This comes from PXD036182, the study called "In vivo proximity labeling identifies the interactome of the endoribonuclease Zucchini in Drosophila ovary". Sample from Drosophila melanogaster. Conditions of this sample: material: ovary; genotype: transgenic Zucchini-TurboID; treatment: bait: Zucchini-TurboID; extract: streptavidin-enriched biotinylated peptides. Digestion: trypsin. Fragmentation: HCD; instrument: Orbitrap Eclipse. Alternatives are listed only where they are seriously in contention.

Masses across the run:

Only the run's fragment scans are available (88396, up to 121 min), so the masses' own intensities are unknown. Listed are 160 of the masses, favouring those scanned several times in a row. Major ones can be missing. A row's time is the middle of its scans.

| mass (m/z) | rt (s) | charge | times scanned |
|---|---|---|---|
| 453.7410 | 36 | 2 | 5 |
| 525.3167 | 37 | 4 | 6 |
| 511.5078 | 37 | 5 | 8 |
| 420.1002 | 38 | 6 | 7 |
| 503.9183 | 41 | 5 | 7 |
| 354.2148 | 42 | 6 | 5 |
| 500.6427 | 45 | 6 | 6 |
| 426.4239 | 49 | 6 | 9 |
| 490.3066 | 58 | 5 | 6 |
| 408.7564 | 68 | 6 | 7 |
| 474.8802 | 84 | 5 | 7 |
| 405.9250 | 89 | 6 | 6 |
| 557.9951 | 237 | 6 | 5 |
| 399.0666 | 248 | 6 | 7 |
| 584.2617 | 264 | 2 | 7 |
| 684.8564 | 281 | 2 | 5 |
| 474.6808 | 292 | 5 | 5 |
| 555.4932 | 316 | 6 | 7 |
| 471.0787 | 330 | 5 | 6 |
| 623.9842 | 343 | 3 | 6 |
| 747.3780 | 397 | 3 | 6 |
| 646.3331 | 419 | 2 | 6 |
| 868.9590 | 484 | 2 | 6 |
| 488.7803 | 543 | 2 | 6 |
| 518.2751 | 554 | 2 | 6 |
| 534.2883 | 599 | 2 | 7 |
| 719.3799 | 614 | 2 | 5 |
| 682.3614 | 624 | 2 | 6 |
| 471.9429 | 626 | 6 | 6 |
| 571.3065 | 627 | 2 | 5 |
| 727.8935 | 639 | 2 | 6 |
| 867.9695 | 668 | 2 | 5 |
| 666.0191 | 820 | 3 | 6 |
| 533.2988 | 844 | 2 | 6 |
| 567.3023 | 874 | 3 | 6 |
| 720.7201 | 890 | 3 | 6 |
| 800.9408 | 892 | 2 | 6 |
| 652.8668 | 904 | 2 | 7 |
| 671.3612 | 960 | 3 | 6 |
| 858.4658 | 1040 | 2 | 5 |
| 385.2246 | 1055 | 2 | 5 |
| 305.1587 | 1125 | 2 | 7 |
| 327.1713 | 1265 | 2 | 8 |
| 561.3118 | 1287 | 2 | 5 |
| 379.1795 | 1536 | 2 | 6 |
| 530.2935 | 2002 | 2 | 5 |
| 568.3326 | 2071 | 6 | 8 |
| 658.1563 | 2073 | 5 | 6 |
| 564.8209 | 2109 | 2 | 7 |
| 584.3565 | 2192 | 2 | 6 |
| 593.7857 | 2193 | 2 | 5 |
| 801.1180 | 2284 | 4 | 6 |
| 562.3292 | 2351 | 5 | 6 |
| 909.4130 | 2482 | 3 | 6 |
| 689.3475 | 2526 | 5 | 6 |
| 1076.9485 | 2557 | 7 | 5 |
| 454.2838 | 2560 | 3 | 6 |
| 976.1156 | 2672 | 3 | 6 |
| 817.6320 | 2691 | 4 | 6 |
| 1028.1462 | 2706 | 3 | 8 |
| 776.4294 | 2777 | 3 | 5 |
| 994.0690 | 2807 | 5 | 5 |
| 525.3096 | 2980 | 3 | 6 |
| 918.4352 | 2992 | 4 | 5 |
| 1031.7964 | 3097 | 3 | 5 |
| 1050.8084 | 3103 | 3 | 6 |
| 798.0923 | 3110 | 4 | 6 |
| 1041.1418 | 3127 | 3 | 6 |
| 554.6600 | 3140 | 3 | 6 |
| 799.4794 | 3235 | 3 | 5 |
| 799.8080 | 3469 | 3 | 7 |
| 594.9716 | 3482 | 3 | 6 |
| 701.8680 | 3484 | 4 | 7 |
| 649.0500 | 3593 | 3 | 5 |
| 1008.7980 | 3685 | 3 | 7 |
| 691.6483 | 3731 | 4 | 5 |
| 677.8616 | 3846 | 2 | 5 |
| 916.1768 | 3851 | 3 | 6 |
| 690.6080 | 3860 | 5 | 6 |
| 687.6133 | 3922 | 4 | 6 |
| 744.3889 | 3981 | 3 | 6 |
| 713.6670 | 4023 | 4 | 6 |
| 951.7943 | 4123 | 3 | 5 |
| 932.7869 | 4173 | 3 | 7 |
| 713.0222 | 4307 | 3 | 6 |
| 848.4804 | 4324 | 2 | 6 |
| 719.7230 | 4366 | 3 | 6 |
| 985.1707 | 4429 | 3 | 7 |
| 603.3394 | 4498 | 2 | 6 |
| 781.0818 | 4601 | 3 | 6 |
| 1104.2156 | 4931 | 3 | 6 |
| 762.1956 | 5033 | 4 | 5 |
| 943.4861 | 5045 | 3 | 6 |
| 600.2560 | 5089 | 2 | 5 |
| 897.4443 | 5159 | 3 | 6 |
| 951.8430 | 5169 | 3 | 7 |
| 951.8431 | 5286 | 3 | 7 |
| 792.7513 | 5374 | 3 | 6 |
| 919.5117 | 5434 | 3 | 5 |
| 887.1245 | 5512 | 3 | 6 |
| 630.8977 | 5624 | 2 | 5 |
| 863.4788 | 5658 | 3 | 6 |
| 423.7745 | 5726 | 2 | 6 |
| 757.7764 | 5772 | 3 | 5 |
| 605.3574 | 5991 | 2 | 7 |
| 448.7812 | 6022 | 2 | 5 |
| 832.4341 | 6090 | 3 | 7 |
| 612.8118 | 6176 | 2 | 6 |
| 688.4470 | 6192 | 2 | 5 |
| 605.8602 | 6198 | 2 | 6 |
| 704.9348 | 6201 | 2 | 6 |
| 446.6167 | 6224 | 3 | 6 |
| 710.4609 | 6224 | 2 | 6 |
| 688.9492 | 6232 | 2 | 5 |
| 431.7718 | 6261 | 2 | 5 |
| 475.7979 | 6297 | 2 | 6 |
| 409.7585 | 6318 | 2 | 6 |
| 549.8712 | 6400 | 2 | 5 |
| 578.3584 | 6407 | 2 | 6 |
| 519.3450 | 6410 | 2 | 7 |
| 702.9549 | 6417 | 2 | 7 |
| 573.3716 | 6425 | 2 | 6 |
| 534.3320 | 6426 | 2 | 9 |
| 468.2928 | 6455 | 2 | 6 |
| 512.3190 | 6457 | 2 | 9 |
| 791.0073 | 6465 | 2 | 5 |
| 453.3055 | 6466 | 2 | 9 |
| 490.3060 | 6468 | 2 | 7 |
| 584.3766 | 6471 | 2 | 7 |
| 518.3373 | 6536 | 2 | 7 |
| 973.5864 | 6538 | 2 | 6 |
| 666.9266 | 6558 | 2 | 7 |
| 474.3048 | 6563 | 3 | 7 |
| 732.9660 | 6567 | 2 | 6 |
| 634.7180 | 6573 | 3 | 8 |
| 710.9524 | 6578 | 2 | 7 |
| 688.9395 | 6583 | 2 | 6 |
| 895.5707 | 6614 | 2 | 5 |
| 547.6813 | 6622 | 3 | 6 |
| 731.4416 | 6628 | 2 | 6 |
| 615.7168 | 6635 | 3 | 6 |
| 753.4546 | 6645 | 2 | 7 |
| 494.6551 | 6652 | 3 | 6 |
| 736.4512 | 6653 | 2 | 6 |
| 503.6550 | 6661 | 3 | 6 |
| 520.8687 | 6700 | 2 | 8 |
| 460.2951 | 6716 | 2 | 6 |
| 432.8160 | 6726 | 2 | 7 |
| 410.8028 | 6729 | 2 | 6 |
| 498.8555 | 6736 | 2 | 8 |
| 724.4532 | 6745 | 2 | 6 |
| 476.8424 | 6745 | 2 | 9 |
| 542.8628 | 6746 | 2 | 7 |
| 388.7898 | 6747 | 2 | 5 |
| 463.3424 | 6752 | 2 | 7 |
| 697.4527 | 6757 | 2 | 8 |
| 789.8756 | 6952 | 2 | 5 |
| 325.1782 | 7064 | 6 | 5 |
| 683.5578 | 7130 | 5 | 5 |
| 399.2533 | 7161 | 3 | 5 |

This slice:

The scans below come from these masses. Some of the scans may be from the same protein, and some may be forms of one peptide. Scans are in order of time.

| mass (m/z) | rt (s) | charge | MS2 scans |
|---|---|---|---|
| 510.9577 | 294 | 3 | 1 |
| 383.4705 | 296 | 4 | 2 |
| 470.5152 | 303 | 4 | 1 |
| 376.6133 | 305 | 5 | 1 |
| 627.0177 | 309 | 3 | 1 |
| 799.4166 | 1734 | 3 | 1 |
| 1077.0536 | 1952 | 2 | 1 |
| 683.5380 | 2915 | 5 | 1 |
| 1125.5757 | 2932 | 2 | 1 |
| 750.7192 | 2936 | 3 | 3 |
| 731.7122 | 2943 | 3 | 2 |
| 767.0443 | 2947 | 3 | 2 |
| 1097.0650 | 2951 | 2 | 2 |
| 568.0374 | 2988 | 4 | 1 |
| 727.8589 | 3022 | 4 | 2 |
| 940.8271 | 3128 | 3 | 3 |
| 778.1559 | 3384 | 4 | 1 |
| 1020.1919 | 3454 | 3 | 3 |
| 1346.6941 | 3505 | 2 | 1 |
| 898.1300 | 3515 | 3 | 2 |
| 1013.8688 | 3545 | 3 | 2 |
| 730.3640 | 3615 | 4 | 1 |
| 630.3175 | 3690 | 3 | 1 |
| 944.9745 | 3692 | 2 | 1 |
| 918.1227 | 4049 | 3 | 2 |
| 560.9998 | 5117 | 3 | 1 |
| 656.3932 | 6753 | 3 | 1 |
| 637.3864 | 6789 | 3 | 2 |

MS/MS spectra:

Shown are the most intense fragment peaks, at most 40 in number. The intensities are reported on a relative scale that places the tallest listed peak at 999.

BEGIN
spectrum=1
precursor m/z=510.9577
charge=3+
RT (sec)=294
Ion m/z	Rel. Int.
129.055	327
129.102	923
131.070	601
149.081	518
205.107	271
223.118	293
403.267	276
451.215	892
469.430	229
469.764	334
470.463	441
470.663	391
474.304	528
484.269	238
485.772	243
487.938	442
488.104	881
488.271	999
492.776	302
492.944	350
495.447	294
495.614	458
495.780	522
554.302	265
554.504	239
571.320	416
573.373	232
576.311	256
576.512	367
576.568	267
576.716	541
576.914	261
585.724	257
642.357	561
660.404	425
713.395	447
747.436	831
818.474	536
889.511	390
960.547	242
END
Best hit: VKGGSAAAAASSVAAGKK
ID confidence: good, 90%
Next best: none close
Source protein: Chorion protein S18 (Cp18, P07184)
Interpreted peaks:
| m/z | ion |
|---|---|
| 129.102 | y1-H2O |
| 403.267 | y4 |
| 474.304 | y5 |
| 571.320 | b7 |
| 573.373 | y6 |
| 642.357 | b8 |
| 660.404 | y7 |
| 713.395 | b9 |
| 747.436 | y8 |
| 818.474 | y9 |
| 889.511 | y10 |
| 960.547 | y11 |

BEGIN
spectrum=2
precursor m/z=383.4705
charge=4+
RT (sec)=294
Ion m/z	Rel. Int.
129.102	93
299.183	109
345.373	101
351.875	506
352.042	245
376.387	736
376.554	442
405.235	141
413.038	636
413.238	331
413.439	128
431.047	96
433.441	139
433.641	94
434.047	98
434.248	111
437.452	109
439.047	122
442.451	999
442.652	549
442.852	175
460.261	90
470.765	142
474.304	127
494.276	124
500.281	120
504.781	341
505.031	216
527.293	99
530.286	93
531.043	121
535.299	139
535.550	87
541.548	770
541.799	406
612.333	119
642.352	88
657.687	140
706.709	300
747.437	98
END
The same neutral mass as scan 1, in a different charge state and at about the same time. Recurring here: scan 1's b8, y5 and y8.
Best hit: VKGGSAAAAASSVAAGKK
ID confidence: tentative, 60%
Next best: other (tentative, 40%)
Source protein: Chorion protein S18 (Cp18, P07184), if the peptide is right
Interpreted peaks:
| m/z | ion |
|---|---|
| 129.102 | y1-H2O |
| 474.304 | y5 |
| 500.281 | b6 |
| 642.352 | b8 |
| 747.437 | y8 |

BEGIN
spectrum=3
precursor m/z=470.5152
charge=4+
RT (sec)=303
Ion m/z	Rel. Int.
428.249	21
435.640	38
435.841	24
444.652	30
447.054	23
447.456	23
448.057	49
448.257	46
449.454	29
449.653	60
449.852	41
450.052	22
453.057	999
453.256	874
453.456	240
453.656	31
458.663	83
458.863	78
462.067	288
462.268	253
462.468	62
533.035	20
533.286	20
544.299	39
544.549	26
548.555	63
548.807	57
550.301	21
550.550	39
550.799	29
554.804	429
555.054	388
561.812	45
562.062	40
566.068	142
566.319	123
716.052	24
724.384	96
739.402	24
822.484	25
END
Best hit: VKGGSAAAAASSVAAGKKGYK
ID confidence: tentative, 60%
Next best: other (tentative, 40%)
Source protein: Chorion protein S18 (Cp18, P07184), if the peptide is right
Interpreted peaks:
| m/z | ion |
|---|---|
| 822.484 | y8 |

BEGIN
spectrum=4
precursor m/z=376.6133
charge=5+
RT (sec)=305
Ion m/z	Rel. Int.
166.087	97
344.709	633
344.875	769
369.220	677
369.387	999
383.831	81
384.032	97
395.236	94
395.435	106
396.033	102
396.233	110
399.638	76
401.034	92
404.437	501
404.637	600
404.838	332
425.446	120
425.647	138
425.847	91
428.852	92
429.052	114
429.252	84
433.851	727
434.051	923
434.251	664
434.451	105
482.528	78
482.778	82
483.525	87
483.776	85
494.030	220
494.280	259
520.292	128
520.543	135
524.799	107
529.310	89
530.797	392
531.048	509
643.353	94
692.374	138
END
Best hit: VKGGSAAAAASSVAAGKKGYK
ID confidence: tentative, 60%
Next best: other (tentative, 40%)
Source protein: Chorion protein S18 (Cp18, P07184), if the peptide is right
Interpreted peaks:
| m/z | ion |
|---|---|
| 429.252 | b5 |

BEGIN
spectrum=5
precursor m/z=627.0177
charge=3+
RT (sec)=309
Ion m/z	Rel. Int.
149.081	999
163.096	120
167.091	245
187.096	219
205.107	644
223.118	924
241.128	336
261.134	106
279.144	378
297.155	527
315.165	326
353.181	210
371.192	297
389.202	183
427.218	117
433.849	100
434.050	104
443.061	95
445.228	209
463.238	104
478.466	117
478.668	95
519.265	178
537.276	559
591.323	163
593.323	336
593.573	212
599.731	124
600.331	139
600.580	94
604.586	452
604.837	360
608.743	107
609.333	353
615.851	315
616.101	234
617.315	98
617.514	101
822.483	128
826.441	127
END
Best hit: VKGGSAAAAASSVAAGKKGYK
ID confidence: tentative, 60%
Next best: other (tentative, 40%)
Source protein: Chorion protein S18 (Cp18, P07184), if the peptide is right
Interpreted peaks:
| m/z | ion |
|---|---|
| 163.096 | b4-NH3^2+ |
| 591.323 | b15-H2O^2+ |
| 600.331 | b15^2+ |
| 822.483 | y8 |
| 826.441 | y19^2+ |

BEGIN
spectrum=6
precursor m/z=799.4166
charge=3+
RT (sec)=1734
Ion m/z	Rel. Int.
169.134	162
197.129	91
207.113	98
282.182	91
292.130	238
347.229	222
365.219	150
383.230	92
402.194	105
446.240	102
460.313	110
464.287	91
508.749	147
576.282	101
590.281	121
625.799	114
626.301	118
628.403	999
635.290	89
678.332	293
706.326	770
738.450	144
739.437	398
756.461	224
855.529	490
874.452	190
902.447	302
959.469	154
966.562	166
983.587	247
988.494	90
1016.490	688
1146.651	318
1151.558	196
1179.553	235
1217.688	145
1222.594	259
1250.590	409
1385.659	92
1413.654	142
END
Best hit: SRGGYGGAPVGGYAYQVQPALTVK
ID confidence: firm, 99%
Next best: none close
Source protein: Chorion protein S18 (Cp18, P07184)
Interpreted peaks:
| m/z | ion |
|---|---|
| 169.134 | PV-CO internal |
| 197.129 | PV internal |
| 282.182 | PAL internal |
| 292.130 | YQ internal |
| 347.229 | y3 |
| 383.230 | PALT internal |
| 402.194 | b9^2+ |
| 460.313 | y4 |
| 508.749 | b12^2+ |
| 590.281 | b13^2+ |
| 625.799 | b14^2+ |
| 626.301 | b14^2+ iso1 |
| 628.403 | y6 |
| 635.290 | b7 |
| 678.332 | a8 |
| 706.326 | b8 |
| 738.450 | y7-H2O |
| 739.437 | y7-NH3 |
| 756.461 | y7 |
| 855.529 | y8 |
| 874.452 | a10 |
| 902.447 | b10 |
| 959.469 | b11 |
| 966.562 | y9-NH3 |
| 983.587 | y9 |
| 988.494 | a12 |
| 1016.490 | b12 |
| 1146.651 | y10 |
| 1151.558 | a13 |
| 1179.553 | b13 |
| 1217.688 | y11 |
| 1222.594 | a14 |
| 1250.590 | b14 |
| 1385.659 | a15 |
| 1413.654 | b15 |

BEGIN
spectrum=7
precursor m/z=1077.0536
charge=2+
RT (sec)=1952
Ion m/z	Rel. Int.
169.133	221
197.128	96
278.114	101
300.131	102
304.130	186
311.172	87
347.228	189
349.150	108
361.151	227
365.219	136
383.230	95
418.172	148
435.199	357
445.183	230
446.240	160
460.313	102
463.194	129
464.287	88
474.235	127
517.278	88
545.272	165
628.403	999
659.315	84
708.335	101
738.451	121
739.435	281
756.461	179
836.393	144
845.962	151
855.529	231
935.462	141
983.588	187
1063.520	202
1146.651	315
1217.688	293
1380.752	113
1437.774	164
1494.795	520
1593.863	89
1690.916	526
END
Compared with scan 6, this peptide measures about 243.14 Da lighter. Recurring here: scan 6's y3, y4, y6, y7, y8, y9, y10 and y11. Moved by the same mass: scan 6's b8 to 463.194 (b6 here), b10 to 659.315 (b8 here).
Best hit: GGYGGAPVGGYAYQVQPALTVK
ID confidence: firm, 99%
Next best: none close
Source protein: Chorion protein S18 (Cp18, P07184)
Interpreted peaks:
| m/z | ion |
|---|---|
| 169.133 | PV-CO internal |
| 197.128 | PV internal |
| 278.114 | b3 |
| 311.172 | PVGG internal |
| 347.228 | y3 |
| 349.150 | YGGA internal |
| 383.230 | PALT internal |
| 435.199 | a6 |
| 445.183 | b6-H2O |
| 460.313 | y4 |
| 463.194 | b6 |
| 474.235 | PVGGY internal |
| 545.272 | PVGGYA internal |
| 628.403 | y6 |
| 659.315 | b8 |
| 738.451 | y7-H2O |
| 739.435 | y7-NH3 |
| 756.461 | y7 |
| 845.962 | y16^2+ |
| 855.529 | y8 |
| 983.588 | y9 |
| 1146.651 | y10 |
| 1217.688 | y11 |
| 1380.752 | y12 |
| 1437.774 | y13 |
| 1494.795 | y14 |
| 1593.863 | y15 |
| 1690.916 | y16 |

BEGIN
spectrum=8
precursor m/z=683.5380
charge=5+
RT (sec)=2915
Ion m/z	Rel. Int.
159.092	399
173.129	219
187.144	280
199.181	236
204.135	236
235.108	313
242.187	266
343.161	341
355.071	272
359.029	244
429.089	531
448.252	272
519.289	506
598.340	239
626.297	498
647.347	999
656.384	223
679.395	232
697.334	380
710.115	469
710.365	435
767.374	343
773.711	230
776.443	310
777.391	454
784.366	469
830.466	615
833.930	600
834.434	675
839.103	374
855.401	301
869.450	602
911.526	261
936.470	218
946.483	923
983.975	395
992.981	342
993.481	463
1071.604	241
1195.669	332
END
Best hit: NDLFEDKPRNVIFVDFGHSSLQASAC(cam)AFTK
ID confidence: tentative, 60%
Next best: other (tentative, 40%)
Source protein: Hsc70Cb, isoform G (Hsp110, M9MSL3), if the peptide is right
Interpreted peaks:
| m/z | ion |
|---|---|
| 343.161 | b3 |
| 448.252 | y4-H2O |
| 626.297 | y5 |
| 697.334 | y6 |
| 784.366 | y7 |
| 855.401 | y8 |

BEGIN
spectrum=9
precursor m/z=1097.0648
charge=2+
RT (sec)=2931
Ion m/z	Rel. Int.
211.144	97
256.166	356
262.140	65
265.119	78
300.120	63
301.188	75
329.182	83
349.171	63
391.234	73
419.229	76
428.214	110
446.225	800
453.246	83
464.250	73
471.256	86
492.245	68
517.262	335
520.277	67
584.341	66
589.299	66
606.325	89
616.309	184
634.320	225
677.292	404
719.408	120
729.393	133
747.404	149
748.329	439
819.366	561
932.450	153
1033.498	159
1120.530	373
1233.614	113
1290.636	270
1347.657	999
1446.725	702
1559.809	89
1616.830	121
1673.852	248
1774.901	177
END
Best hit: AALYTGGIVGGLSTIAAC(cam)APSDK
ID confidence: firm, 99%
Next best: none close
Source protein: RH72958p (Dmel\CG2076, Q9VZ34)
Interpreted peaks:
| m/z | ion |
|---|---|
| 256.166 | b3 |
| 262.140 | y2 |
| 265.119 | YT internal |
| 300.120 | PSD internal |
| 329.182 | TGGI internal |
| 349.171 | y3 |
| 391.234 | a4 |
| 419.229 | b4 |
| 428.214 | y4-H2O |
| 446.225 | y4 |
| 517.262 | y5 |
| 520.277 | b5 |
| 606.325 | a7 |
| 616.309 | b7-H2O |
| 634.320 | b7 |
| 677.292 | y6 |
| 719.408 | a8 |
| 729.393 | b8-H2O |
| 747.404 | b8 |
| 748.329 | y7 |
| 819.366 | y8 |
| 932.450 | y9 |
| 1033.498 | y10 |
| 1120.530 | y11 |
| 1233.614 | y12 |
| 1290.636 | y13 |
| 1347.657 | y14 |
| 1446.725 | y15 |
| 1559.809 | y16 |
| 1616.830 | y17 |
| 1673.852 | y18 |
| 1774.901 | y19 |

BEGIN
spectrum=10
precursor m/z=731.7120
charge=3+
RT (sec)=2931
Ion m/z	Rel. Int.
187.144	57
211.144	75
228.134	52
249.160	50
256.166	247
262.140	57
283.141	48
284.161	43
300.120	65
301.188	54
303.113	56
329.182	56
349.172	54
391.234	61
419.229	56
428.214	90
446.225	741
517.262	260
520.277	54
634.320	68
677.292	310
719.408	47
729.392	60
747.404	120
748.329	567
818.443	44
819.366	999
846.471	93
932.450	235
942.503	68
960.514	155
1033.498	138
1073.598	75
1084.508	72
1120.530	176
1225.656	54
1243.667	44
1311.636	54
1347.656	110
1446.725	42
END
Same neutral mass as scan 9, in a different charge state and at about the same time. The peaks in common include scan 9's y6, y7, y8, y9, y10, y11, y14 and y15.
Best hit: AALYTGGIVGGLSTIAAC(cam)APSDK
ID confidence: firm, 99%
Next best: none close
Source protein: RH72958p (Dmel\CG2076, Q9VZ34)
Interpreted peaks:
| m/z | ion |
|---|---|
| 228.134 | GGI internal |
| 256.166 | b3 |
| 262.140 | y2 |
| 300.120 | PSD internal |
| 303.113 | AAC(cam) internal |
| 329.182 | TGGI internal |
| 349.172 | y3 |
| 391.234 | a4 |
| 419.229 | b4 |
| 428.214 | y4-H2O |
| 446.225 | y4 |
| 517.262 | y5 |
| 520.277 | b5 |
| 634.320 | b7 |
| 677.292 | y6 |
| 719.408 | a8 |
| 729.392 | b8-H2O |
| 747.404 | b8 |
| 748.329 | y7 |
| 819.366 | y8 |
| 846.471 | b9 |
| 932.450 | y9 |
| 942.503 | b11-H2O |
| 960.514 | b11 |
| 1033.498 | y10 |
| 1073.598 | b12 |
| 1120.530 | y11 |
| 1243.667 | b14-H2O |
| 1347.656 | y14 |
| 1446.725 | y15 |

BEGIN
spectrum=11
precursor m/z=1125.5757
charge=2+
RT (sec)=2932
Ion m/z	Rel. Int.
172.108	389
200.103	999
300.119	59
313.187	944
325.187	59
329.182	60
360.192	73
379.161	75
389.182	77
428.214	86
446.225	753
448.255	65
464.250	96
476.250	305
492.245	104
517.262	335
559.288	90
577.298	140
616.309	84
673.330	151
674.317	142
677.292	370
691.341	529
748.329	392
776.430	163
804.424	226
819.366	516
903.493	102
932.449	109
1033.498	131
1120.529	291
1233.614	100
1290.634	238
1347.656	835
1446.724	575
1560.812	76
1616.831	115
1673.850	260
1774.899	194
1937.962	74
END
Against scan 9, the neutral mass is about 57.02 Da heavier. Recurring here: that scan's y11, y12, y13, y14, y15, y17, y18 and y19. Shifted by that mass: that scan's b3 to 313.187, b4 to 476.250, b5 to 577.298, b7 to 691.341, b8 to 804.424.
Best hit: (cam)-AALYTGGIVGGLSTIAAC(cam)APSDK
ID confidence: fair, 65%
Next best: other (speculative, 35%)
Source protein: RH72958p (Dmel\CG2076, Q9VZ34), if the peptide is right
Interpreted peaks:
| m/z | ion |
|---|---|
| 172.108 | a2 |
| 200.103 | b2 |
| 300.119 | PSD internal |
| 313.187 | b3 |
| 329.182 | TGGI internal |
| 379.161 | YTGG internal |
| 428.214 | y4-H2O |
| 446.225 | y4 |
| 448.255 | a4 |
| 476.250 | b4 |
| 517.262 | y5 |
| 559.288 | b5-H2O |
| 577.298 | b5 |
| 616.309 | b6-H2O |
| 673.330 | b7-H2O |
| 677.292 | y6 |
| 691.341 | b7 |
| 748.329 | y7 |
| 776.430 | a8 |
| 804.424 | b8 |
| 819.366 | y8 |
| 903.493 | b9 |
| 932.449 | y9 |
| 1033.498 | y10 |
| 1120.529 | y11 |
| 1233.614 | y12 |
| 1290.634 | y13 |
| 1347.656 | y14 |
| 1446.724 | y15 |
| 1616.831 | y17 |
| 1673.850 | y18 |
| 1774.899 | y19 |
| 1937.962 | y20 |

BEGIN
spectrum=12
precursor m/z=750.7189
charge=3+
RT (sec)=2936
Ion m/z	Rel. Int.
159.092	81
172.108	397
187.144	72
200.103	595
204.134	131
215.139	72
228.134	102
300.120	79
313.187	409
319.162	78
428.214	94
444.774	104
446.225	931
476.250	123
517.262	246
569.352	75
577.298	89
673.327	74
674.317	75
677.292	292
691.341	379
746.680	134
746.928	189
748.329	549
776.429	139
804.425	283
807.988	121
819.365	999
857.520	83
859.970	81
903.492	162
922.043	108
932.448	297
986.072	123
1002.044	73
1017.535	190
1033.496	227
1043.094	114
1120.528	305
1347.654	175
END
Against scan 9, this peptide measures about 57.02 Da heavier. Shared peaks include scan 9's y5, y6, y7, y8, y9, y10, y11 and y14. Moved by the same mass: that scan's b3 to 313.187, b4 to 476.250, b5 to 577.298, b7 to 691.341, b8 to 804.425.
Best hit: (cam)-AALYTGGIVGGLSTIAAC(cam)APSDK
ID confidence: fair, 75%
Next best: other (speculative, 25%)
Source protein: RH72958p (Dmel\CG2076, Q9VZ34), if the peptide is right
Interpreted peaks:
| m/z | ion |
|---|---|
| 172.108 | a2 |
| 187.144 | TI-CO internal |
| 200.103 | b2 |
| 215.139 | TI internal |
| 228.134 | GGI internal |
| 300.120 | PSD internal |
| 313.187 | b3 |
| 428.214 | y4-H2O |
| 446.225 | y4 |
| 476.250 | b4 |
| 517.262 | y5 |
| 577.298 | b5 |
| 673.327 | b7-H2O |
| 677.292 | y6 |
| 691.341 | b7 |
| 748.329 | y7 |
| 776.429 | a8 |
| 804.425 | b8 |
| 819.365 | y8 |
| 903.492 | b9 |
| 932.448 | y9 |
| 1017.535 | b11 |
| 1033.496 | y10 |
| 1120.528 | y11 |
| 1347.654 | y14 |

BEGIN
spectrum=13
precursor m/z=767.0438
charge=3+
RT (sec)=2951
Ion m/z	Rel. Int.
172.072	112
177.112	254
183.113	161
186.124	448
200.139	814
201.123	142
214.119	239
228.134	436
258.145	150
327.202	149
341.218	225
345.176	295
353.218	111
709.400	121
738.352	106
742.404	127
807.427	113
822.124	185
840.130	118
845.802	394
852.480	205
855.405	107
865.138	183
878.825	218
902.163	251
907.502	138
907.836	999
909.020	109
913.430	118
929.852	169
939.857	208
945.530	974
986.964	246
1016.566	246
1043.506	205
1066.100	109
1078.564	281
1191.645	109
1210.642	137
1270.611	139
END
Best hit: NVIFVDFGHSSLQASAC(cam)AFTK
ID confidence: good, 90%
Next best: none close
Source protein: Hsc70Cb, isoform G (Hsp110, M9MSL3)
Interpreted peaks:
| m/z | ion |
|---|---|
| 186.124 | a2 |
| 214.119 | b2 |
| 327.202 | b3 |
| 855.405 | y8 |
| 913.430 | y17^2+ |
| 986.964 | y18^2+ |
| 1043.506 | y19^2+ |
| 1270.611 | y12 |

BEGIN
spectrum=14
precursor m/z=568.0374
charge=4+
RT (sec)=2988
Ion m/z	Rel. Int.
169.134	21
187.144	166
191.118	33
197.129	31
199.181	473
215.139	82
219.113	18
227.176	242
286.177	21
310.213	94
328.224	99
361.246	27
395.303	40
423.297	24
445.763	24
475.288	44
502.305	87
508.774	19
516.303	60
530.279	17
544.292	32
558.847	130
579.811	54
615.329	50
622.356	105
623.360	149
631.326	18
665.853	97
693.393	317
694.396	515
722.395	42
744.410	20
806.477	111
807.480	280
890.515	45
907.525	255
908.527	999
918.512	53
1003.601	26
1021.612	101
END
Best hit: AFFGGSC(cam)VLTAAAAAATFRSHR
ID confidence: good, 90%
Next best: none close
Source protein: RH72958p (Dmel\CG2076, Q9VZ34)
Interpreted peaks:
| m/z | ion |
|---|---|
| 191.118 | a2 |
| 219.113 | b2 |
| 508.774 | y9^2+ |
| 544.292 | y10^2+ |
| 579.811 | y11^2+ |
| 615.329 | y12^2+ |
| 665.853 | y13^2+ |
| 722.395 | y14^2+ |

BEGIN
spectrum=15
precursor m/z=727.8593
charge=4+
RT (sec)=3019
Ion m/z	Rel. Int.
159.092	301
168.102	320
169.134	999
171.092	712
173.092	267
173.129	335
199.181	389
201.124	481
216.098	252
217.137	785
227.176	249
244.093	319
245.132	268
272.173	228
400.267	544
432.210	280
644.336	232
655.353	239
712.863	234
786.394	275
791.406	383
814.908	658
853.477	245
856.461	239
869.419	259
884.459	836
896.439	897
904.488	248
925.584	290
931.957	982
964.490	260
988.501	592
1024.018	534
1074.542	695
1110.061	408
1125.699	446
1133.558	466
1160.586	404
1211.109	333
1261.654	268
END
Best hit: LMNETTATALAYGFYKNDLFEDKPR
ID confidence: firm, 99%
Next best: none close
Source protein: Hsc70Cb, isoform G (Hsp110, M9MSL3)
Interpreted peaks:
| m/z | ion |
|---|---|
| 173.092 | TA internal |
| 216.098 | NE-CO internal |
| 217.137 | a2 |
| 244.093 | NE internal |
| 245.132 | b2 |
| 272.173 | y2 |
| 400.267 | y3 |
| 644.336 | y5 |
| 712.863 | y11^2+ |
| 786.394 | y12^2+ |
| 791.406 | y6 |
| 814.908 | y13^2+ |
| 896.439 | y14^2+ |
| 904.488 | y7 |
| 931.957 | y15^2+ |
| 988.501 | y16^2+ |
| 1024.018 | y17^2+ |
| 1074.542 | y18^2+ |
| 1110.061 | y19^2+ |
| 1133.558 | y9 |
| 1160.586 | y20^2+ |
| 1211.109 | y21^2+ |
| 1261.654 | y10 |

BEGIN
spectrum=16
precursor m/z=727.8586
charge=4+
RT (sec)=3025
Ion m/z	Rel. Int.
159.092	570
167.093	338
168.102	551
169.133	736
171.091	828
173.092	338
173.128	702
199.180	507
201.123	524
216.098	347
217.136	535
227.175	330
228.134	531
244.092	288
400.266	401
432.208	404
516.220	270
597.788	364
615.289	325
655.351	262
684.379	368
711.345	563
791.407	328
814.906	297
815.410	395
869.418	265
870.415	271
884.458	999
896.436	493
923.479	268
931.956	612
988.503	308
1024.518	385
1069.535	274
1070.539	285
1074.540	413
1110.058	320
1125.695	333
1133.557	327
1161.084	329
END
The same precursor as scan 15 and at about the same time. Shared peaks include that scan's y6, y9, y13^2+, y14^2+, y15^2+, y16^2+, y18^2+ and y19^2+.
Best hit: LMNETTATALAYGFYKNDLFEDKPR
ID confidence: good, 90%
Next best: none close
Source protein: Hsc70Cb, isoform G (Hsp110, M9MSL3)
Interpreted peaks:
| m/z | ion |
|---|---|
| 217.136 | a2 |
| 400.266 | y3 |
| 791.407 | y6 |
| 814.906 | y13^2+ |
| 815.410 | y13^2+ iso1 |
| 896.436 | y14^2+ |
| 931.956 | y15^2+ |
| 988.503 | y16^2+ |
| 1074.540 | y18^2+ |
| 1110.058 | y19^2+ |
| 1133.557 | y9 |

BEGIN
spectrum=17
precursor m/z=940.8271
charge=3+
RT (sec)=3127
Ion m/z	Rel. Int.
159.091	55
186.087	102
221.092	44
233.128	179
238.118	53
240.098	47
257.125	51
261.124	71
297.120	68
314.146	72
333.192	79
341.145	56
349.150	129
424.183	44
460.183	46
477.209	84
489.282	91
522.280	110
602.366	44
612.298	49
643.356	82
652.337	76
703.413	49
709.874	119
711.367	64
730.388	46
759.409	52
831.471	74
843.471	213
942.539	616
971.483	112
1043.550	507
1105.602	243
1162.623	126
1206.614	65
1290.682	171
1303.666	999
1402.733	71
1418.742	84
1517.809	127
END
Best hit: KGPFNVSIVYGQQVPYPDQTIGVWK
ID confidence: firm, 99%
Next best: none close
Source protein: Hsc70Cb, isoform G (Hsp110, M9MSL3)
Interpreted peaks:
| m/z | ion |
|---|---|
| 159.091 | Imm-W |
| 186.087 | GQ internal |
| 221.092 | YG internal |
| 233.128 | PY-CO internal |
| 257.125 | QQ internal |
| 261.124 | PY internal |
| 314.146 | GQQ internal |
| 333.192 | y2 |
| 341.145 | PDQ internal |
| 349.150 | YGQ internal |
| 477.209 | YGQQ internal |
| 489.282 | y4 |
| 522.280 | y9^2+ |
| 602.366 | y5 |
| 612.298 | PDQTIG internal |
| 643.356 | b6 |
| 652.337 | y11^2+ |
| 703.413 | y6 |
| 709.874 | b13^2+ |
| 730.388 | b7 |
| 759.409 | b14^2+ |
| 831.471 | y7 |
| 843.471 | b8 |
| 942.539 | b9 |
| 1043.550 | y9 |
| 1105.602 | b10 |
| 1162.623 | b11 |
| 1206.614 | y10 |
| 1290.682 | b12 |
| 1303.666 | y11 |
| 1402.733 | y12 |
| 1418.742 | b13 |
| 1517.809 | b14 |

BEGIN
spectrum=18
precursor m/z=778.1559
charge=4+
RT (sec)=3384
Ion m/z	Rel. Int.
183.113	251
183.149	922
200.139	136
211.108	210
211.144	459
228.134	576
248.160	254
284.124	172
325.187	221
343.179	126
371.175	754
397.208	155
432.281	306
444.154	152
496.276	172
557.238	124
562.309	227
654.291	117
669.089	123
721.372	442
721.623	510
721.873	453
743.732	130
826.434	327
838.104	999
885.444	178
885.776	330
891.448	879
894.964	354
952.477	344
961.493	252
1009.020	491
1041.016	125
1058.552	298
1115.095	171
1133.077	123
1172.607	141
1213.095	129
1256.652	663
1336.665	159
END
Best hit: INPIC(cam)PADLVIDHSVQVDFVRSSDALTK
ID confidence: firm, 99%
Next best: none close
Source protein: Cytoplasmic aconitate hydratase (Irp-1A, Q9NFX3)
Interpreted peaks:
| m/z | ion |
|---|---|
| 183.149 | PI-CO internal |
| 200.139 | a2 |
| 211.108 | b2-NH3 |
| 211.144 | PI internal |
| 228.134 | b2 |
| 248.160 | y2 |
| 284.124 | PAD internal |
| 325.187 | b3 |
| 371.175 | PIC(cam) internal |
| 397.208 | PADL internal |
| 432.281 | y4 |
| 444.154 | C(cam)PAD internal |
| 496.276 | PADLV internal |
| 562.309 | y10^2+ |
| 654.291 | PIC(cam)PAD internal |
| 721.372 | y7 |
| 743.732 | y20^3+ |
| 826.434 | y15^2+ |
| 838.104 | y23^3+ |
| 891.448 | y24^3+ |
| 894.964 | y16^2+ |
| 952.477 | y17^2+ |
| 961.493 | y26^3+ |
| 1009.020 | y18^2+ |
| 1058.552 | y19^2+ |
| 1115.095 | y20^2+ |
| 1172.607 | y21^2+ |
| 1256.652 | y23^2+ |
| 1336.665 | y24^2+ |

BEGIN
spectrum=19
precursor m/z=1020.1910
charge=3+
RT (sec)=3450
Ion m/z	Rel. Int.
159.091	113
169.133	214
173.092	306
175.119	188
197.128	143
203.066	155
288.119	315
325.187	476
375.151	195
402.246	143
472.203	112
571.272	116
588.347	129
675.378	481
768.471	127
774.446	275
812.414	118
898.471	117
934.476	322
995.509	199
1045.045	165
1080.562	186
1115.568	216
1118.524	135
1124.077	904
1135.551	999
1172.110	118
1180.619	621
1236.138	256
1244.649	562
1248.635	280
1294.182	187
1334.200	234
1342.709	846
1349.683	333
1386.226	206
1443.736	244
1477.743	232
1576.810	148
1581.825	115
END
Best hit: TADSPVQISAVRQEVQTLNSC(cam)VSSVINR
ID confidence: firm, 99%
Next best: none close
Source protein: Hsc70Cb, isoform G (Hsp110, M9MSL3)
Interpreted peaks:
| m/z | ion |
|---|---|
| 169.133 | PV-CO internal |
| 173.092 | b2 |
| 175.119 | y1 |
| 197.128 | PV internal |
| 203.066 | DS internal |
| 288.119 | b3 |
| 325.187 | PVQ internal |
| 375.151 | b4 |
| 402.246 | y3 |
| 472.203 | b5 |
| 571.272 | b6 |
| 588.347 | y5 |
| 675.378 | y6 |
| 774.446 | y7 |
| 812.414 | b8 |
| 934.476 | y8 |
| 995.509 | y17^2+ |
| 1045.045 | y18^2+ |
| 1080.562 | y19^2+ |
| 1115.568 | y20-NH3^2+ |
| 1118.524 | y10-NH3 |
| 1124.077 | y20^2+ |
| 1135.551 | y10 |
| 1172.110 | y21-NH3^2+ |
| 1180.619 | y21^2+ |
| 1244.649 | y22^2+ |
| 1248.635 | y11 |
| 1294.182 | y23^2+ |
| 1334.200 | y24-NH3^2+ |
| 1342.709 | y24^2+ |
| 1349.683 | y12 |
| 1386.226 | y25^2+ |
| 1443.736 | y26^2+ |
| 1477.743 | y13 |
| 1576.810 | y14 |
| 1581.825 | b15 |

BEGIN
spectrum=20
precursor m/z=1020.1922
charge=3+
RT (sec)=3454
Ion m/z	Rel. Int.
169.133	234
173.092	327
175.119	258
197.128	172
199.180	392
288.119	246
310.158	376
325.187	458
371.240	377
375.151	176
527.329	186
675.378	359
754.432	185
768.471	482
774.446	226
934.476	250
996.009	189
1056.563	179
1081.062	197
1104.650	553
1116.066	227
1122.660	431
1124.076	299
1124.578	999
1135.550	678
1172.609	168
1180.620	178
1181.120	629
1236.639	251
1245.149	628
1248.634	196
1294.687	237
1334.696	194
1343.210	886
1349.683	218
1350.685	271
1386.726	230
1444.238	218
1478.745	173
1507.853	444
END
Same precursor as scan 19 and at about the same time. Recurring here: scan 19's y6, y7, y8, y10, y11, y12, y20^2+ and y21^2+.
Best hit: TADSPVQISAVRQEVQTLNSC(cam)VSSVINR
ID confidence: good, 90%
Next best: none close
Source protein: Hsc70Cb, isoform G (Hsp110, M9MSL3)
Interpreted peaks:
| m/z | ion |
|---|---|
| 173.092 | b2 |
| 175.119 | y1 |
| 288.119 | b3 |
| 325.187 | PVQ internal |
| 375.151 | b4 |
| 675.378 | y6 |
| 774.446 | y7 |
| 934.476 | y8 |
| 1124.076 | y20^2+ |
| 1135.550 | y10 |
| 1180.620 | y21^2+ |
| 1248.634 | y11 |
| 1349.683 | y12 |
| 1350.685 | y12 iso1 |

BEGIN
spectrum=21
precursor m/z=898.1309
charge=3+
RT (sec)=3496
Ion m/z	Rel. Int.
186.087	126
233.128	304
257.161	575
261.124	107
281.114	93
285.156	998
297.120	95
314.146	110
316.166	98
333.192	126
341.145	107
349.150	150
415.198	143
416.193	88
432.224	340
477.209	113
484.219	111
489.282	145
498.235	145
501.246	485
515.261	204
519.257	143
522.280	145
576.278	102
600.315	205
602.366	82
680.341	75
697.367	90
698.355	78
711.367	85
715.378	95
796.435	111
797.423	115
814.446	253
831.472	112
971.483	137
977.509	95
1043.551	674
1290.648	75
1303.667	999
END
Relative to scan 17, this peptide measures about 128.09 Da lighter. Recurring here: scan 17's y2, y4, y5, y7, y9, y9^2+ and y11. Shifted by that mass: scan 17's b6 to 515.261 (b5 here), b8 to 715.378 (b7 here), b9 to 814.446 (b8 here), b10 to 977.509 (b9 here), b13 to 1290.648 (b12 here).
Best hit: GPFNVSIVYGQQVPYPDQTIGVWK
ID confidence: firm, 99%
Next best: none close
Source protein: Hsc70Cb, isoform G (Hsp110, M9MSL3)
Interpreted peaks:
| m/z | ion |
|---|---|
| 186.087 | GQ internal |
| 233.128 | PY-CO internal |
| 261.124 | PY internal |
| 314.146 | GQQ internal |
| 316.166 | y2-NH3 |
| 333.192 | y2 |
| 341.145 | PDQ internal |
| 349.150 | YGQ internal |
| 416.193 | b4 |
| 477.209 | YGQQ internal |
| 489.282 | y4 |
| 498.235 | b5-NH3 |
| 515.261 | b5 |
| 522.280 | y9^2+ |
| 602.366 | y5 |
| 697.367 | b7-H2O |
| 698.355 | b7-NH3 |
| 715.378 | b7 |
| 796.435 | b8-H2O |
| 797.423 | b8-NH3 |
| 814.446 | b8 |
| 831.472 | y7 |
| 977.509 | b9 |
| 1043.551 | y9 |
| 1290.648 | b12 |
| 1303.667 | y11 |

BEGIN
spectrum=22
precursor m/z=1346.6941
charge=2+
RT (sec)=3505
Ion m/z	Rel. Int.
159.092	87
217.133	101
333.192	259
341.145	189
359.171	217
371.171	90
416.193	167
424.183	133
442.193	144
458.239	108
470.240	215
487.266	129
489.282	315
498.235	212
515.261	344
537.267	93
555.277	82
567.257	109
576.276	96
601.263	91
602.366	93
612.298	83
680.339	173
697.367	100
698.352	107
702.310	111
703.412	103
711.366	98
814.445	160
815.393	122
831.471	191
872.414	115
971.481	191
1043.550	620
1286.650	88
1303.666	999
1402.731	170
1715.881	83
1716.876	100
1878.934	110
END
The same neutral mass as scan 21, at another charge and at about the same time. Shared peaks include that scan's b5, b8, y2, y4, y5, y7, y9 and y11.
Best hit: GPFNVSIVYGQQVPYPDQTIGVWK
ID confidence: firm, 99%
Next best: none close
Source protein: Hsc70Cb, isoform G (Hsp110, M9MSL3)
Interpreted peaks:
| m/z | ion |
|---|---|
| 159.092 | Imm-W |
| 333.192 | y2 |
| 341.145 | PDQ internal |
| 359.171 | PFN internal |
| 416.193 | b4 |
| 442.193 | PDQT internal |
| 458.239 | PFNV internal |
| 487.266 | a5 |
| 489.282 | y4 |
| 498.235 | b5-NH3 |
| 515.261 | b5 |
| 555.277 | PDQTI internal |
| 601.263 | PYPDQ internal |
| 602.366 | y5 |
| 612.298 | PDQTIG internal |
| 697.367 | b7-H2O |
| 698.352 | b7-NH3 |
| 702.310 | PYPDQT internal |
| 703.412 | y6 |
| 814.445 | b8 |
| 831.471 | y7 |
| 1043.550 | y9 |
| 1286.650 | y11-NH3 |
| 1303.666 | y11 |
| 1402.731 | y12 |
| 1715.881 | y15 |
| 1716.876 | y15 iso1 |
| 1878.934 | y16 |

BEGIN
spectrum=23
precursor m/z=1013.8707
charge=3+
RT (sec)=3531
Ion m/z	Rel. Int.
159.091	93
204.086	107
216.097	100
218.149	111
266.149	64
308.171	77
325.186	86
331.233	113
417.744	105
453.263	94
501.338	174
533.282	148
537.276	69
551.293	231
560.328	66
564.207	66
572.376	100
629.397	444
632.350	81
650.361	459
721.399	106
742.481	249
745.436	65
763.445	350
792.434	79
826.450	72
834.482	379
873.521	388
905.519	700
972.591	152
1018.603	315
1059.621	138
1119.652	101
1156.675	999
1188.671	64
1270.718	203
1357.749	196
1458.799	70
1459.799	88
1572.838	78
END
Best hit: IGHGSVVIAAITSC(cam)TNTSNPSVMLGAGLLAK
ID confidence: firm, 99%
Next best: none close
Source protein: Cytoplasmic aconitate hydratase (Irp-1A, Q9NFX3)
Interpreted peaks:
| m/z | ion |
|---|---|
| 216.097 | TN internal |
| 218.149 | y2 |
| 308.171 | b3 |
| 331.233 | y3 |
| 417.744 | b9^2+ |
| 453.263 | b10^2+ |
| 501.338 | y5 |
| 533.282 | b6-H2O |
| 551.293 | b6 |
| 560.328 | b12^2+ |
| 572.376 | y6 |
| 629.397 | y7 |
| 632.350 | b7-H2O |
| 650.361 | b7 |
| 742.481 | y8 |
| 745.436 | b8-H2O |
| 763.445 | b8 |
| 834.482 | b9 |
| 873.521 | y9 |
| 905.519 | b10 |
| 972.591 | y10 |
| 1018.603 | b11 |
| 1059.621 | y11 |
| 1119.652 | b12 |
| 1156.675 | y12 |
| 1188.671 | b13-H2O |
| 1270.718 | y13 |
| 1357.749 | y14 |
| 1458.799 | y15 |
| 1459.799 | y15 iso1 |
| 1572.838 | y16 |

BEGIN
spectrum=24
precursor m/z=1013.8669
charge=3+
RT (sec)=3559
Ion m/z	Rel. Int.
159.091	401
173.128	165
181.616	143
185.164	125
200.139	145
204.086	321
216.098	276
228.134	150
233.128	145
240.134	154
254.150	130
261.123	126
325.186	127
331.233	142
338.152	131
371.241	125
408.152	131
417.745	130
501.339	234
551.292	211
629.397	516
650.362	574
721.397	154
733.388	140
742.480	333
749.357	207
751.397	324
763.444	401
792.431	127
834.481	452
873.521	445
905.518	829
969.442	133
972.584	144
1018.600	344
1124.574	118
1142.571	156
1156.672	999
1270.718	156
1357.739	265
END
Same precursor as scan 23 and at about the same time. The peaks in common include that scan's y5, y7, y8, y9, y10, y12, y13 and y14.
Best hit: IGHGSVVIAAITSC(cam)TNTSNPSVMLGAGLLAK
ID confidence: firm, 99%
Next best: none close
Source protein: Cytoplasmic aconitate hydratase (Irp-1A, Q9NFX3)
Interpreted peaks:
| m/z | ion |
|---|---|
| 200.139 | y2-H2O |
| 216.098 | TN internal |
| 331.233 | y3 |
| 417.745 | b9^2+ |
| 501.339 | y5 |
| 551.292 | b6 |
| 629.397 | y7 |
| 650.362 | b7 |
| 742.480 | y8 |
| 763.444 | b8 |
| 834.481 | b9 |
| 873.521 | y9 |
| 905.518 | b10 |
| 972.584 | y10 |
| 1018.600 | b11 |
| 1156.672 | y12 |
| 1270.718 | y13 |
| 1357.739 | y14 |

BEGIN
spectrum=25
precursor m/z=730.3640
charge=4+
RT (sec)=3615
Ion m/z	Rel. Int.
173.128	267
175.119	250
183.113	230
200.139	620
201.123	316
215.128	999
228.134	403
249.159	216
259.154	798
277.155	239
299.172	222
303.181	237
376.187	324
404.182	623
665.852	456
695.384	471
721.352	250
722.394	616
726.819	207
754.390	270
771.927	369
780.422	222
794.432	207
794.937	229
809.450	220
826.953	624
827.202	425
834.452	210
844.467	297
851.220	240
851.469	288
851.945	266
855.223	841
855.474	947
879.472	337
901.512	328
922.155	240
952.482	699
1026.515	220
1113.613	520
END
Best hit: (cam)-IQSTYAFFGGSC(cam)VLTAAAAAATFRSHR
ID confidence: speculative, 35%
Next best: other (fair, 65%)
Source protein: RH72958p (Dmel\CG2076, Q9VZ34), if the peptide is right
Interpreted peaks:
| m/z | ion |
|---|---|
| 175.119 | y1 |
| 299.172 | b2 |
| 665.852 | y13^2+ |
| 721.352 | b6 |
| 722.394 | y14^2+ |
| 771.927 | y15^2+ |
| 851.945 | y16^2+ |
| 952.482 | y19^2+ |

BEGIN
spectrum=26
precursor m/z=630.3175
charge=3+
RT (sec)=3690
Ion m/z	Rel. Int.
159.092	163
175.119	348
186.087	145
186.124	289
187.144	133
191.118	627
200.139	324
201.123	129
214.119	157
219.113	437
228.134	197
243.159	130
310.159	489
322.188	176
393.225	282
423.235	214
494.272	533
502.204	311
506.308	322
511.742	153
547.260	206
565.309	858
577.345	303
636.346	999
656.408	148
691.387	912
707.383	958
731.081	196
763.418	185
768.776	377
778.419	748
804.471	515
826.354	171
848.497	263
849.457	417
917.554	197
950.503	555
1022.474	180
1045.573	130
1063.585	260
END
Best hit: AFFGGSC(cam)VLTAAAAAATFR
ID confidence: firm, 99%
Next best: none close
Source protein: RH72958p (Dmel\CG2076, Q9VZ34)
Interpreted peaks:
| m/z | ion |
|---|---|
| 175.119 | y1 |
| 191.118 | a2 |
| 214.119 | AAA internal |
| 219.113 | b2 |
| 322.188 | y2 |
| 423.235 | y3 |
| 494.272 | y4 |
| 565.309 | y5 |
| 636.346 | y6 |
| 707.383 | y7 |
| 778.419 | y8 |
| 826.354 | b8 |
| 849.457 | y9 |
| 950.503 | y10 |
| 1022.474 | b10-H2O |
| 1045.573 | y11-H2O |
| 1063.585 | y11 |

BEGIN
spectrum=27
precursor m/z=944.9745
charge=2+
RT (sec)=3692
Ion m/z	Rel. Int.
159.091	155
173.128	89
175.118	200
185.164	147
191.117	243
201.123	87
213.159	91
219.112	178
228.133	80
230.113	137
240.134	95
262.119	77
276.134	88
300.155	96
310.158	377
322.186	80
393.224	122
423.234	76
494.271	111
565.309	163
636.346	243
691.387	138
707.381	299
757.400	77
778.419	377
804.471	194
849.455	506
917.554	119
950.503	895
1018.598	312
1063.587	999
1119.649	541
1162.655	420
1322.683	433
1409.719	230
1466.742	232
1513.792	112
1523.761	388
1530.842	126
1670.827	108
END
The same neutral mass as scan 26, in a different charge state and at about the same time. The peaks in common include that scan's y4, y5, y6, y7, y8, y9, y10 and y11.
Best hit: AFFGGSC(cam)VLTAAAAAATFR
ID confidence: firm, 99%
Next best: none close
Source protein: RH72958p (Dmel\CG2076, Q9VZ34)
Interpreted peaks:
| m/z | ion |
|---|---|
| 175.118 | y1 |
| 185.164 | VL-CO internal |
| 191.117 | a2 |
| 213.159 | VL internal |
| 219.112 | b2 |
| 262.119 | FGG internal |
| 322.186 | y2 |
| 423.234 | y3 |
| 494.271 | y4 |
| 565.309 | y5 |
| 636.346 | y6 |
| 707.381 | y7 |
| 778.419 | y8 |
| 849.455 | y9 |
| 950.503 | y10 |
| 1063.587 | y11 |
| 1162.655 | y12 |
| 1322.683 | y13 |
| 1409.719 | y14 |
| 1466.742 | y15 |
| 1523.761 | y16 |
| 1670.827 | y17 |

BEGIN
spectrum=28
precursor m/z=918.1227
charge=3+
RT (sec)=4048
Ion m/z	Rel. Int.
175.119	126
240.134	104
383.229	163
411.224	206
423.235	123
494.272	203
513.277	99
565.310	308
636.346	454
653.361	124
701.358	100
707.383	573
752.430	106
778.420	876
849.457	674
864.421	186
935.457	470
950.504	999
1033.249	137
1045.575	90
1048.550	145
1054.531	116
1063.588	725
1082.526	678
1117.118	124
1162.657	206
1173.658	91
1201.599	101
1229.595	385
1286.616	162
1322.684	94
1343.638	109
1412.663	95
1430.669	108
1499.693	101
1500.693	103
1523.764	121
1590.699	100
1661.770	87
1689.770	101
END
Relative to scan 27, this peptide measures about 863.41 Da heavier. Shared peaks include scan 27's y7, y8, y9, y10, y11, y12, y13 and y16. Moved by the same mass: that scan's b2 to 1082.526 (b9 here).
Best hit: DRIQSTYAFFGGSC(cam)VLTAAAAAATFR
ID confidence: firm, 99%
Next best: none close
Source protein: RH72958p (Dmel\CG2076, Q9VZ34)
Interpreted peaks:
| m/z | ion |
|---|---|
| 175.119 | y1 |
| 423.235 | y3 |
| 494.272 | y4 |
| 513.277 | b4 |
| 565.310 | y5 |
| 636.346 | y6 |
| 701.358 | b6 |
| 707.383 | y7 |
| 778.420 | y8 |
| 849.457 | y9 |
| 864.421 | b7 |
| 935.457 | b8 |
| 950.504 | y10 |
| 1045.575 | y11-H2O |
| 1054.531 | a9 |
| 1063.588 | y11 |
| 1082.526 | b9 |
| 1162.657 | y12 |
| 1201.599 | a10 |
| 1229.595 | b10 |
| 1286.616 | b11 |
| 1322.684 | y13 |
| 1343.638 | b12 |
| 1412.663 | b13-H2O |
| 1430.669 | b13 |
| 1523.764 | y16 |
| 1590.699 | b14 |
| 1661.770 | a15 |
| 1689.770 | b15 |

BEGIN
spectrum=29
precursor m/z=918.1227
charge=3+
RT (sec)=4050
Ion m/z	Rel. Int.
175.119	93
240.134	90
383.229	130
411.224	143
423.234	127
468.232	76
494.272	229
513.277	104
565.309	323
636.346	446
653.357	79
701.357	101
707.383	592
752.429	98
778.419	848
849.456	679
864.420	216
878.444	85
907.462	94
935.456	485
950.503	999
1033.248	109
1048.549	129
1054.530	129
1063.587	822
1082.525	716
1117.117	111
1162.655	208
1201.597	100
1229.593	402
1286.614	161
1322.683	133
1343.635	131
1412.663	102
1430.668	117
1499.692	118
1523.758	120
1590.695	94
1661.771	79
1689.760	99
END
Same precursor as scan 28 and at about the same time. Shared peaks include scan 28's y7, y8, y9, y10, y11, y12, y13 and y16.
Best hit: DRIQSTYAFFGGSC(cam)VLTAAAAAATFR
ID confidence: firm, 99%
Next best: none close
Source protein: RH72958p (Dmel\CG2076, Q9VZ34)
Interpreted peaks:
| m/z | ion |
|---|---|
| 175.119 | y1 |
| 423.234 | y3 |
| 468.232 | b8^2+ |
| 494.272 | y4 |
| 513.277 | b4 |
| 565.309 | y5 |
| 636.346 | y6 |
| 701.357 | b6 |
| 707.383 | y7 |
| 778.419 | y8 |
| 849.456 | y9 |
| 864.420 | b7 |
| 907.462 | a8 |
| 935.456 | b8 |
| 950.503 | y10 |
| 1054.530 | a9 |
| 1063.587 | y11 |
| 1082.525 | b9 |
| 1162.655 | y12 |
| 1201.597 | a10 |
| 1229.593 | b10 |
| 1286.614 | b11 |
| 1322.683 | y13 |
| 1343.635 | b12 |
| 1412.663 | b13-H2O |
| 1430.668 | b13 |
| 1523.758 | y16 |
| 1590.695 | b14 |
| 1661.771 | a15 |
| 1689.760 | b15 |

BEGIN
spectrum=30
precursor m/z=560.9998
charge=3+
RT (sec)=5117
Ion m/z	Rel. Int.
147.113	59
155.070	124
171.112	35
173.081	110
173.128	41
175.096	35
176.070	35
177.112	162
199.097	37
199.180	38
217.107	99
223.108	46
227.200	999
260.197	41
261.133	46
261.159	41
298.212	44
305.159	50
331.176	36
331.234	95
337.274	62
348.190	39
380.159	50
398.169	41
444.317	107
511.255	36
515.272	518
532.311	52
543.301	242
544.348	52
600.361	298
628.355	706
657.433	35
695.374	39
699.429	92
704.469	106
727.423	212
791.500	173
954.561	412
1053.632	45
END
Best hit: RFPNIVYSFIIALK
ID confidence: firm, 99%
Next best: none close
Source protein: Serine/threonine-protein kinase Genghis Khan (gek, Q9W1B0)
Interpreted peaks:
| m/z | ion |
|---|---|
| 147.113 | y1 |
| 260.197 | y2 |
| 261.159 | FI internal |
| 298.212 | IIA internal |
| 331.234 | y3 |
| 348.190 | SFI internal |
| 380.159 | YSF-H2O internal |
| 398.169 | YSF internal |
| 444.317 | y4 |
| 511.255 | YSFI internal |
| 515.272 | b4 |
| 600.361 | a5 |
| 628.355 | b5 |
| 699.429 | a6 |
| 704.469 | y6 |
| 727.423 | b6 |
| 791.500 | y7 |
| 954.561 | y8 |
| 1053.632 | y9 |

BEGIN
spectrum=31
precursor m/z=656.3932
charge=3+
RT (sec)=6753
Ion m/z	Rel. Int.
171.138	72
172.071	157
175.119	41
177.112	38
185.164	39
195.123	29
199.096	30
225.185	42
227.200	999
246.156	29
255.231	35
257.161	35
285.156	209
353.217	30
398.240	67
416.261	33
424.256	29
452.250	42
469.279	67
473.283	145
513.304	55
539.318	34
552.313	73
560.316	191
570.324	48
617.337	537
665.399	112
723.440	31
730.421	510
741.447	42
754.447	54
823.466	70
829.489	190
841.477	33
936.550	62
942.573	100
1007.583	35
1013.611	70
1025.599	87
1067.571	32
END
Best hit: (cam)-GGILATIASLALVIGSGAVAR
ID confidence: tentative, 60%
Next best: other (tentative, 40%)
Source protein: RH72958p (Dmel\CG2076, Q9VZ34), if the peptide is right
Interpreted peaks:
| m/z | ion |
|---|---|
| 172.071 | b2 |
| 175.119 | y1 |
| 246.156 | y2 |
| 257.161 | a3 |
| 285.156 | b3 |
| 398.240 | b4 |
| 416.261 | y4 |
| 469.279 | b5 |
| 473.283 | y5 |
| 552.313 | b6-H2O |
| 560.316 | y6 |
| 570.324 | b6 |
| 617.337 | y7 |
| 665.399 | b7-H2O |
| 730.421 | y8 |
| 754.447 | b8 |
| 823.466 | b9-H2O |
| 829.489 | y9 |
| 841.477 | b9 |
| 936.550 | b10-H2O |
| 942.573 | y10 |
| 1007.583 | b11-H2O |
| 1013.611 | y11 |
| 1025.599 | b11 |

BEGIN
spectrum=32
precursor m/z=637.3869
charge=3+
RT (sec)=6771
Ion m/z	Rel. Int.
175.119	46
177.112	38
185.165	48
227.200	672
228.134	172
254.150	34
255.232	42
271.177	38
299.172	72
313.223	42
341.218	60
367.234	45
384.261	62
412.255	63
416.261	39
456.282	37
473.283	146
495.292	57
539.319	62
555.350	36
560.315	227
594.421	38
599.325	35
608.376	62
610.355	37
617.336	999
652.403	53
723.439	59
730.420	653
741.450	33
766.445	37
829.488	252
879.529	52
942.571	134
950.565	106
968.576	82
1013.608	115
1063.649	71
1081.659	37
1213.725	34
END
Best hit: GGILATIASLALVIGSGAVAR
ID confidence: firm, 99%
Next best: none close
Source protein: RH72958p (Dmel\CG2076, Q9VZ34)
Interpreted peaks:
| m/z | ion |
|---|---|
| 175.119 | y1 |
| 228.134 | b3 |
| 299.172 | GAVA internal |
| 313.223 | a4 |
| 341.218 | b4 |
| 384.261 | a5 |
| 412.255 | b5 |
| 416.261 | y4 |
| 473.283 | y5 |
| 495.292 | b6-H2O |
| 560.315 | y6 |
| 599.325 | y7-H2O |
| 608.376 | b7-H2O |
| 617.336 | y7 |
| 730.420 | y8 |
| 766.445 | b9-H2O |
| 829.488 | y9 |
| 879.529 | b10-H2O |
| 942.571 | y10 |
| 950.565 | b11-H2O |
| 968.576 | b11 |
| 1013.608 | y11 |
| 1063.649 | b12-H2O |
| 1081.659 | b12 |
| 1213.725 | y13 |

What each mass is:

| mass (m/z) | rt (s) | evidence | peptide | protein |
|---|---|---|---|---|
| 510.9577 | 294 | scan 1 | VKGGSAAAAASSVAAGKK | Cp18 |
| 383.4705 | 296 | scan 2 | VKGGSAAAAASSVAAGKK (uncertain) | Cp18, if the peptide is right |
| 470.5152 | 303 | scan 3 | VKGGSAAAAASSVAAGKKGYK (uncertain) | Cp18, if the peptide is right |
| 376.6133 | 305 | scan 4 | VKGGSAAAAASSVAAGKKGYK (uncertain) | Cp18, if the peptide is right |
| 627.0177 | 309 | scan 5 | VKGGSAAAAASSVAAGKKGYK (uncertain) | Cp18, if the peptide is right |
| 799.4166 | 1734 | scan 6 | SRGGYGGAPVGGYAYQVQPALTVK | Cp18 |
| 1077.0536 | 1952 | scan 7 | GGYGGAPVGGYAYQVQPALTVK | Cp18 |
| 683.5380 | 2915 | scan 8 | NDLFEDKPRNVIFVDFGHSSLQASAC(cam)AFTK (uncertain) | Hsp110, if the peptide is right |
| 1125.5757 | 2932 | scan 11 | (cam)-AALYTGGIVGGLSTIAAC(cam)APSDK (uncertain) | RH72958p (Q9VZ34), if the peptide is right |
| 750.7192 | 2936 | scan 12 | (cam)-AALYTGGIVGGLSTIAAC(cam)APSDK (uncertain) | RH72958p (Q9VZ34), if the peptide is right |
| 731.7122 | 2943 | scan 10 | AALYTGGIVGGLSTIAAC(cam)APSDK | RH72958p (Q9VZ34) |
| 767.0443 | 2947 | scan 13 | NVIFVDFGHSSLQASAC(cam)AFTK | Hsp110 |
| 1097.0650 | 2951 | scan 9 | AALYTGGIVGGLSTIAAC(cam)APSDK | RH72958p (Q9VZ34) |
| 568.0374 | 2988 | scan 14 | AFFGGSC(cam)VLTAAAAAATFRSHR | RH72958p (Q9VZ34) |
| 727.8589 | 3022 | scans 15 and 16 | LMNETTATALAYGFYKNDLFEDKPR | Hsp110 |
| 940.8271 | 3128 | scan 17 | KGPFNVSIVYGQQVPYPDQTIGVWK | Hsp110 |
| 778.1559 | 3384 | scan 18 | INPIC(cam)PADLVIDHSVQVDFVRSSDALTK | Irp-1A |
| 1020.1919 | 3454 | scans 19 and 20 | TADSPVQISAVRQEVQTLNSC(cam)VSSVINR | Hsp110 |
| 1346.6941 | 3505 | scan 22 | GPFNVSIVYGQQVPYPDQTIGVWK | Hsp110 |
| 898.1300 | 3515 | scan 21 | GPFNVSIVYGQQVPYPDQTIGVWK | Hsp110 |
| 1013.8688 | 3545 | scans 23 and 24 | IGHGSVVIAAITSC(cam)TNTSNPSVMLGAGLLAK | Irp-1A |
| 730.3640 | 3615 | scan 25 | (cam)-IQSTYAFFGGSC(cam)VLTAAAAAATFRSHR (only a guess) | RH72958p (Q9VZ34), if the peptide is right |
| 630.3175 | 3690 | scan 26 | AFFGGSC(cam)VLTAAAAAATFR | RH72958p (Q9VZ34) |
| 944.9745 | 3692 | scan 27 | AFFGGSC(cam)VLTAAAAAATFR | RH72958p (Q9VZ34) |
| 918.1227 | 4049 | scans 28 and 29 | DRIQSTYAFFGGSC(cam)VLTAAAAAATFR | RH72958p (Q9VZ34) |
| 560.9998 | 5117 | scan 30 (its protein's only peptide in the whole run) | RFPNIVYSFIIALK | gek (rests on one peptide) |
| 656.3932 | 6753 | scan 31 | (cam)-GGILATIASLALVIGSGAVAR (uncertain) | RH72958p (Q9VZ34), if the peptide is right |
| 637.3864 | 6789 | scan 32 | GGILATIASLALVIGSGAVAR | RH72958p (Q9VZ34) |

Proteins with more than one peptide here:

- Scans 1, 6 and 7: 3 peptides of Chorion protein S18 (Cp18, P07184). These scans cover residues 23-46 and 148-165 of its 172 residues. Scans 2, 3, 4 and 5 may belong here too.
- Scans 9, 10, 14, 26, 27, 28, 29 and 32: 5 peptides of RH72958p (Dmel\CG2076, Q9VZ34). These scans cover residues 119-147, 155-175 and 215-237 of its 341 residues. Scans 11, 12, 25 and 31 may belong here too.
- Scans 13, 15, 16, 17, 19, 20, 21 and 22: 5 peptides of Hsc70Cb, isoform G (Hsp110, M9MSL3). These scans cover residues 170-215, 434-458 and 755-782 of its 836 residues. Scan 8 may belong here too.
- Scans 18, 23 and 24: 2 peptides of Cytoplasmic aconitate hydratase (Irp-1A, Q9NFX3). These scans cover residues 120-147 and 437-467 of its 902 residues.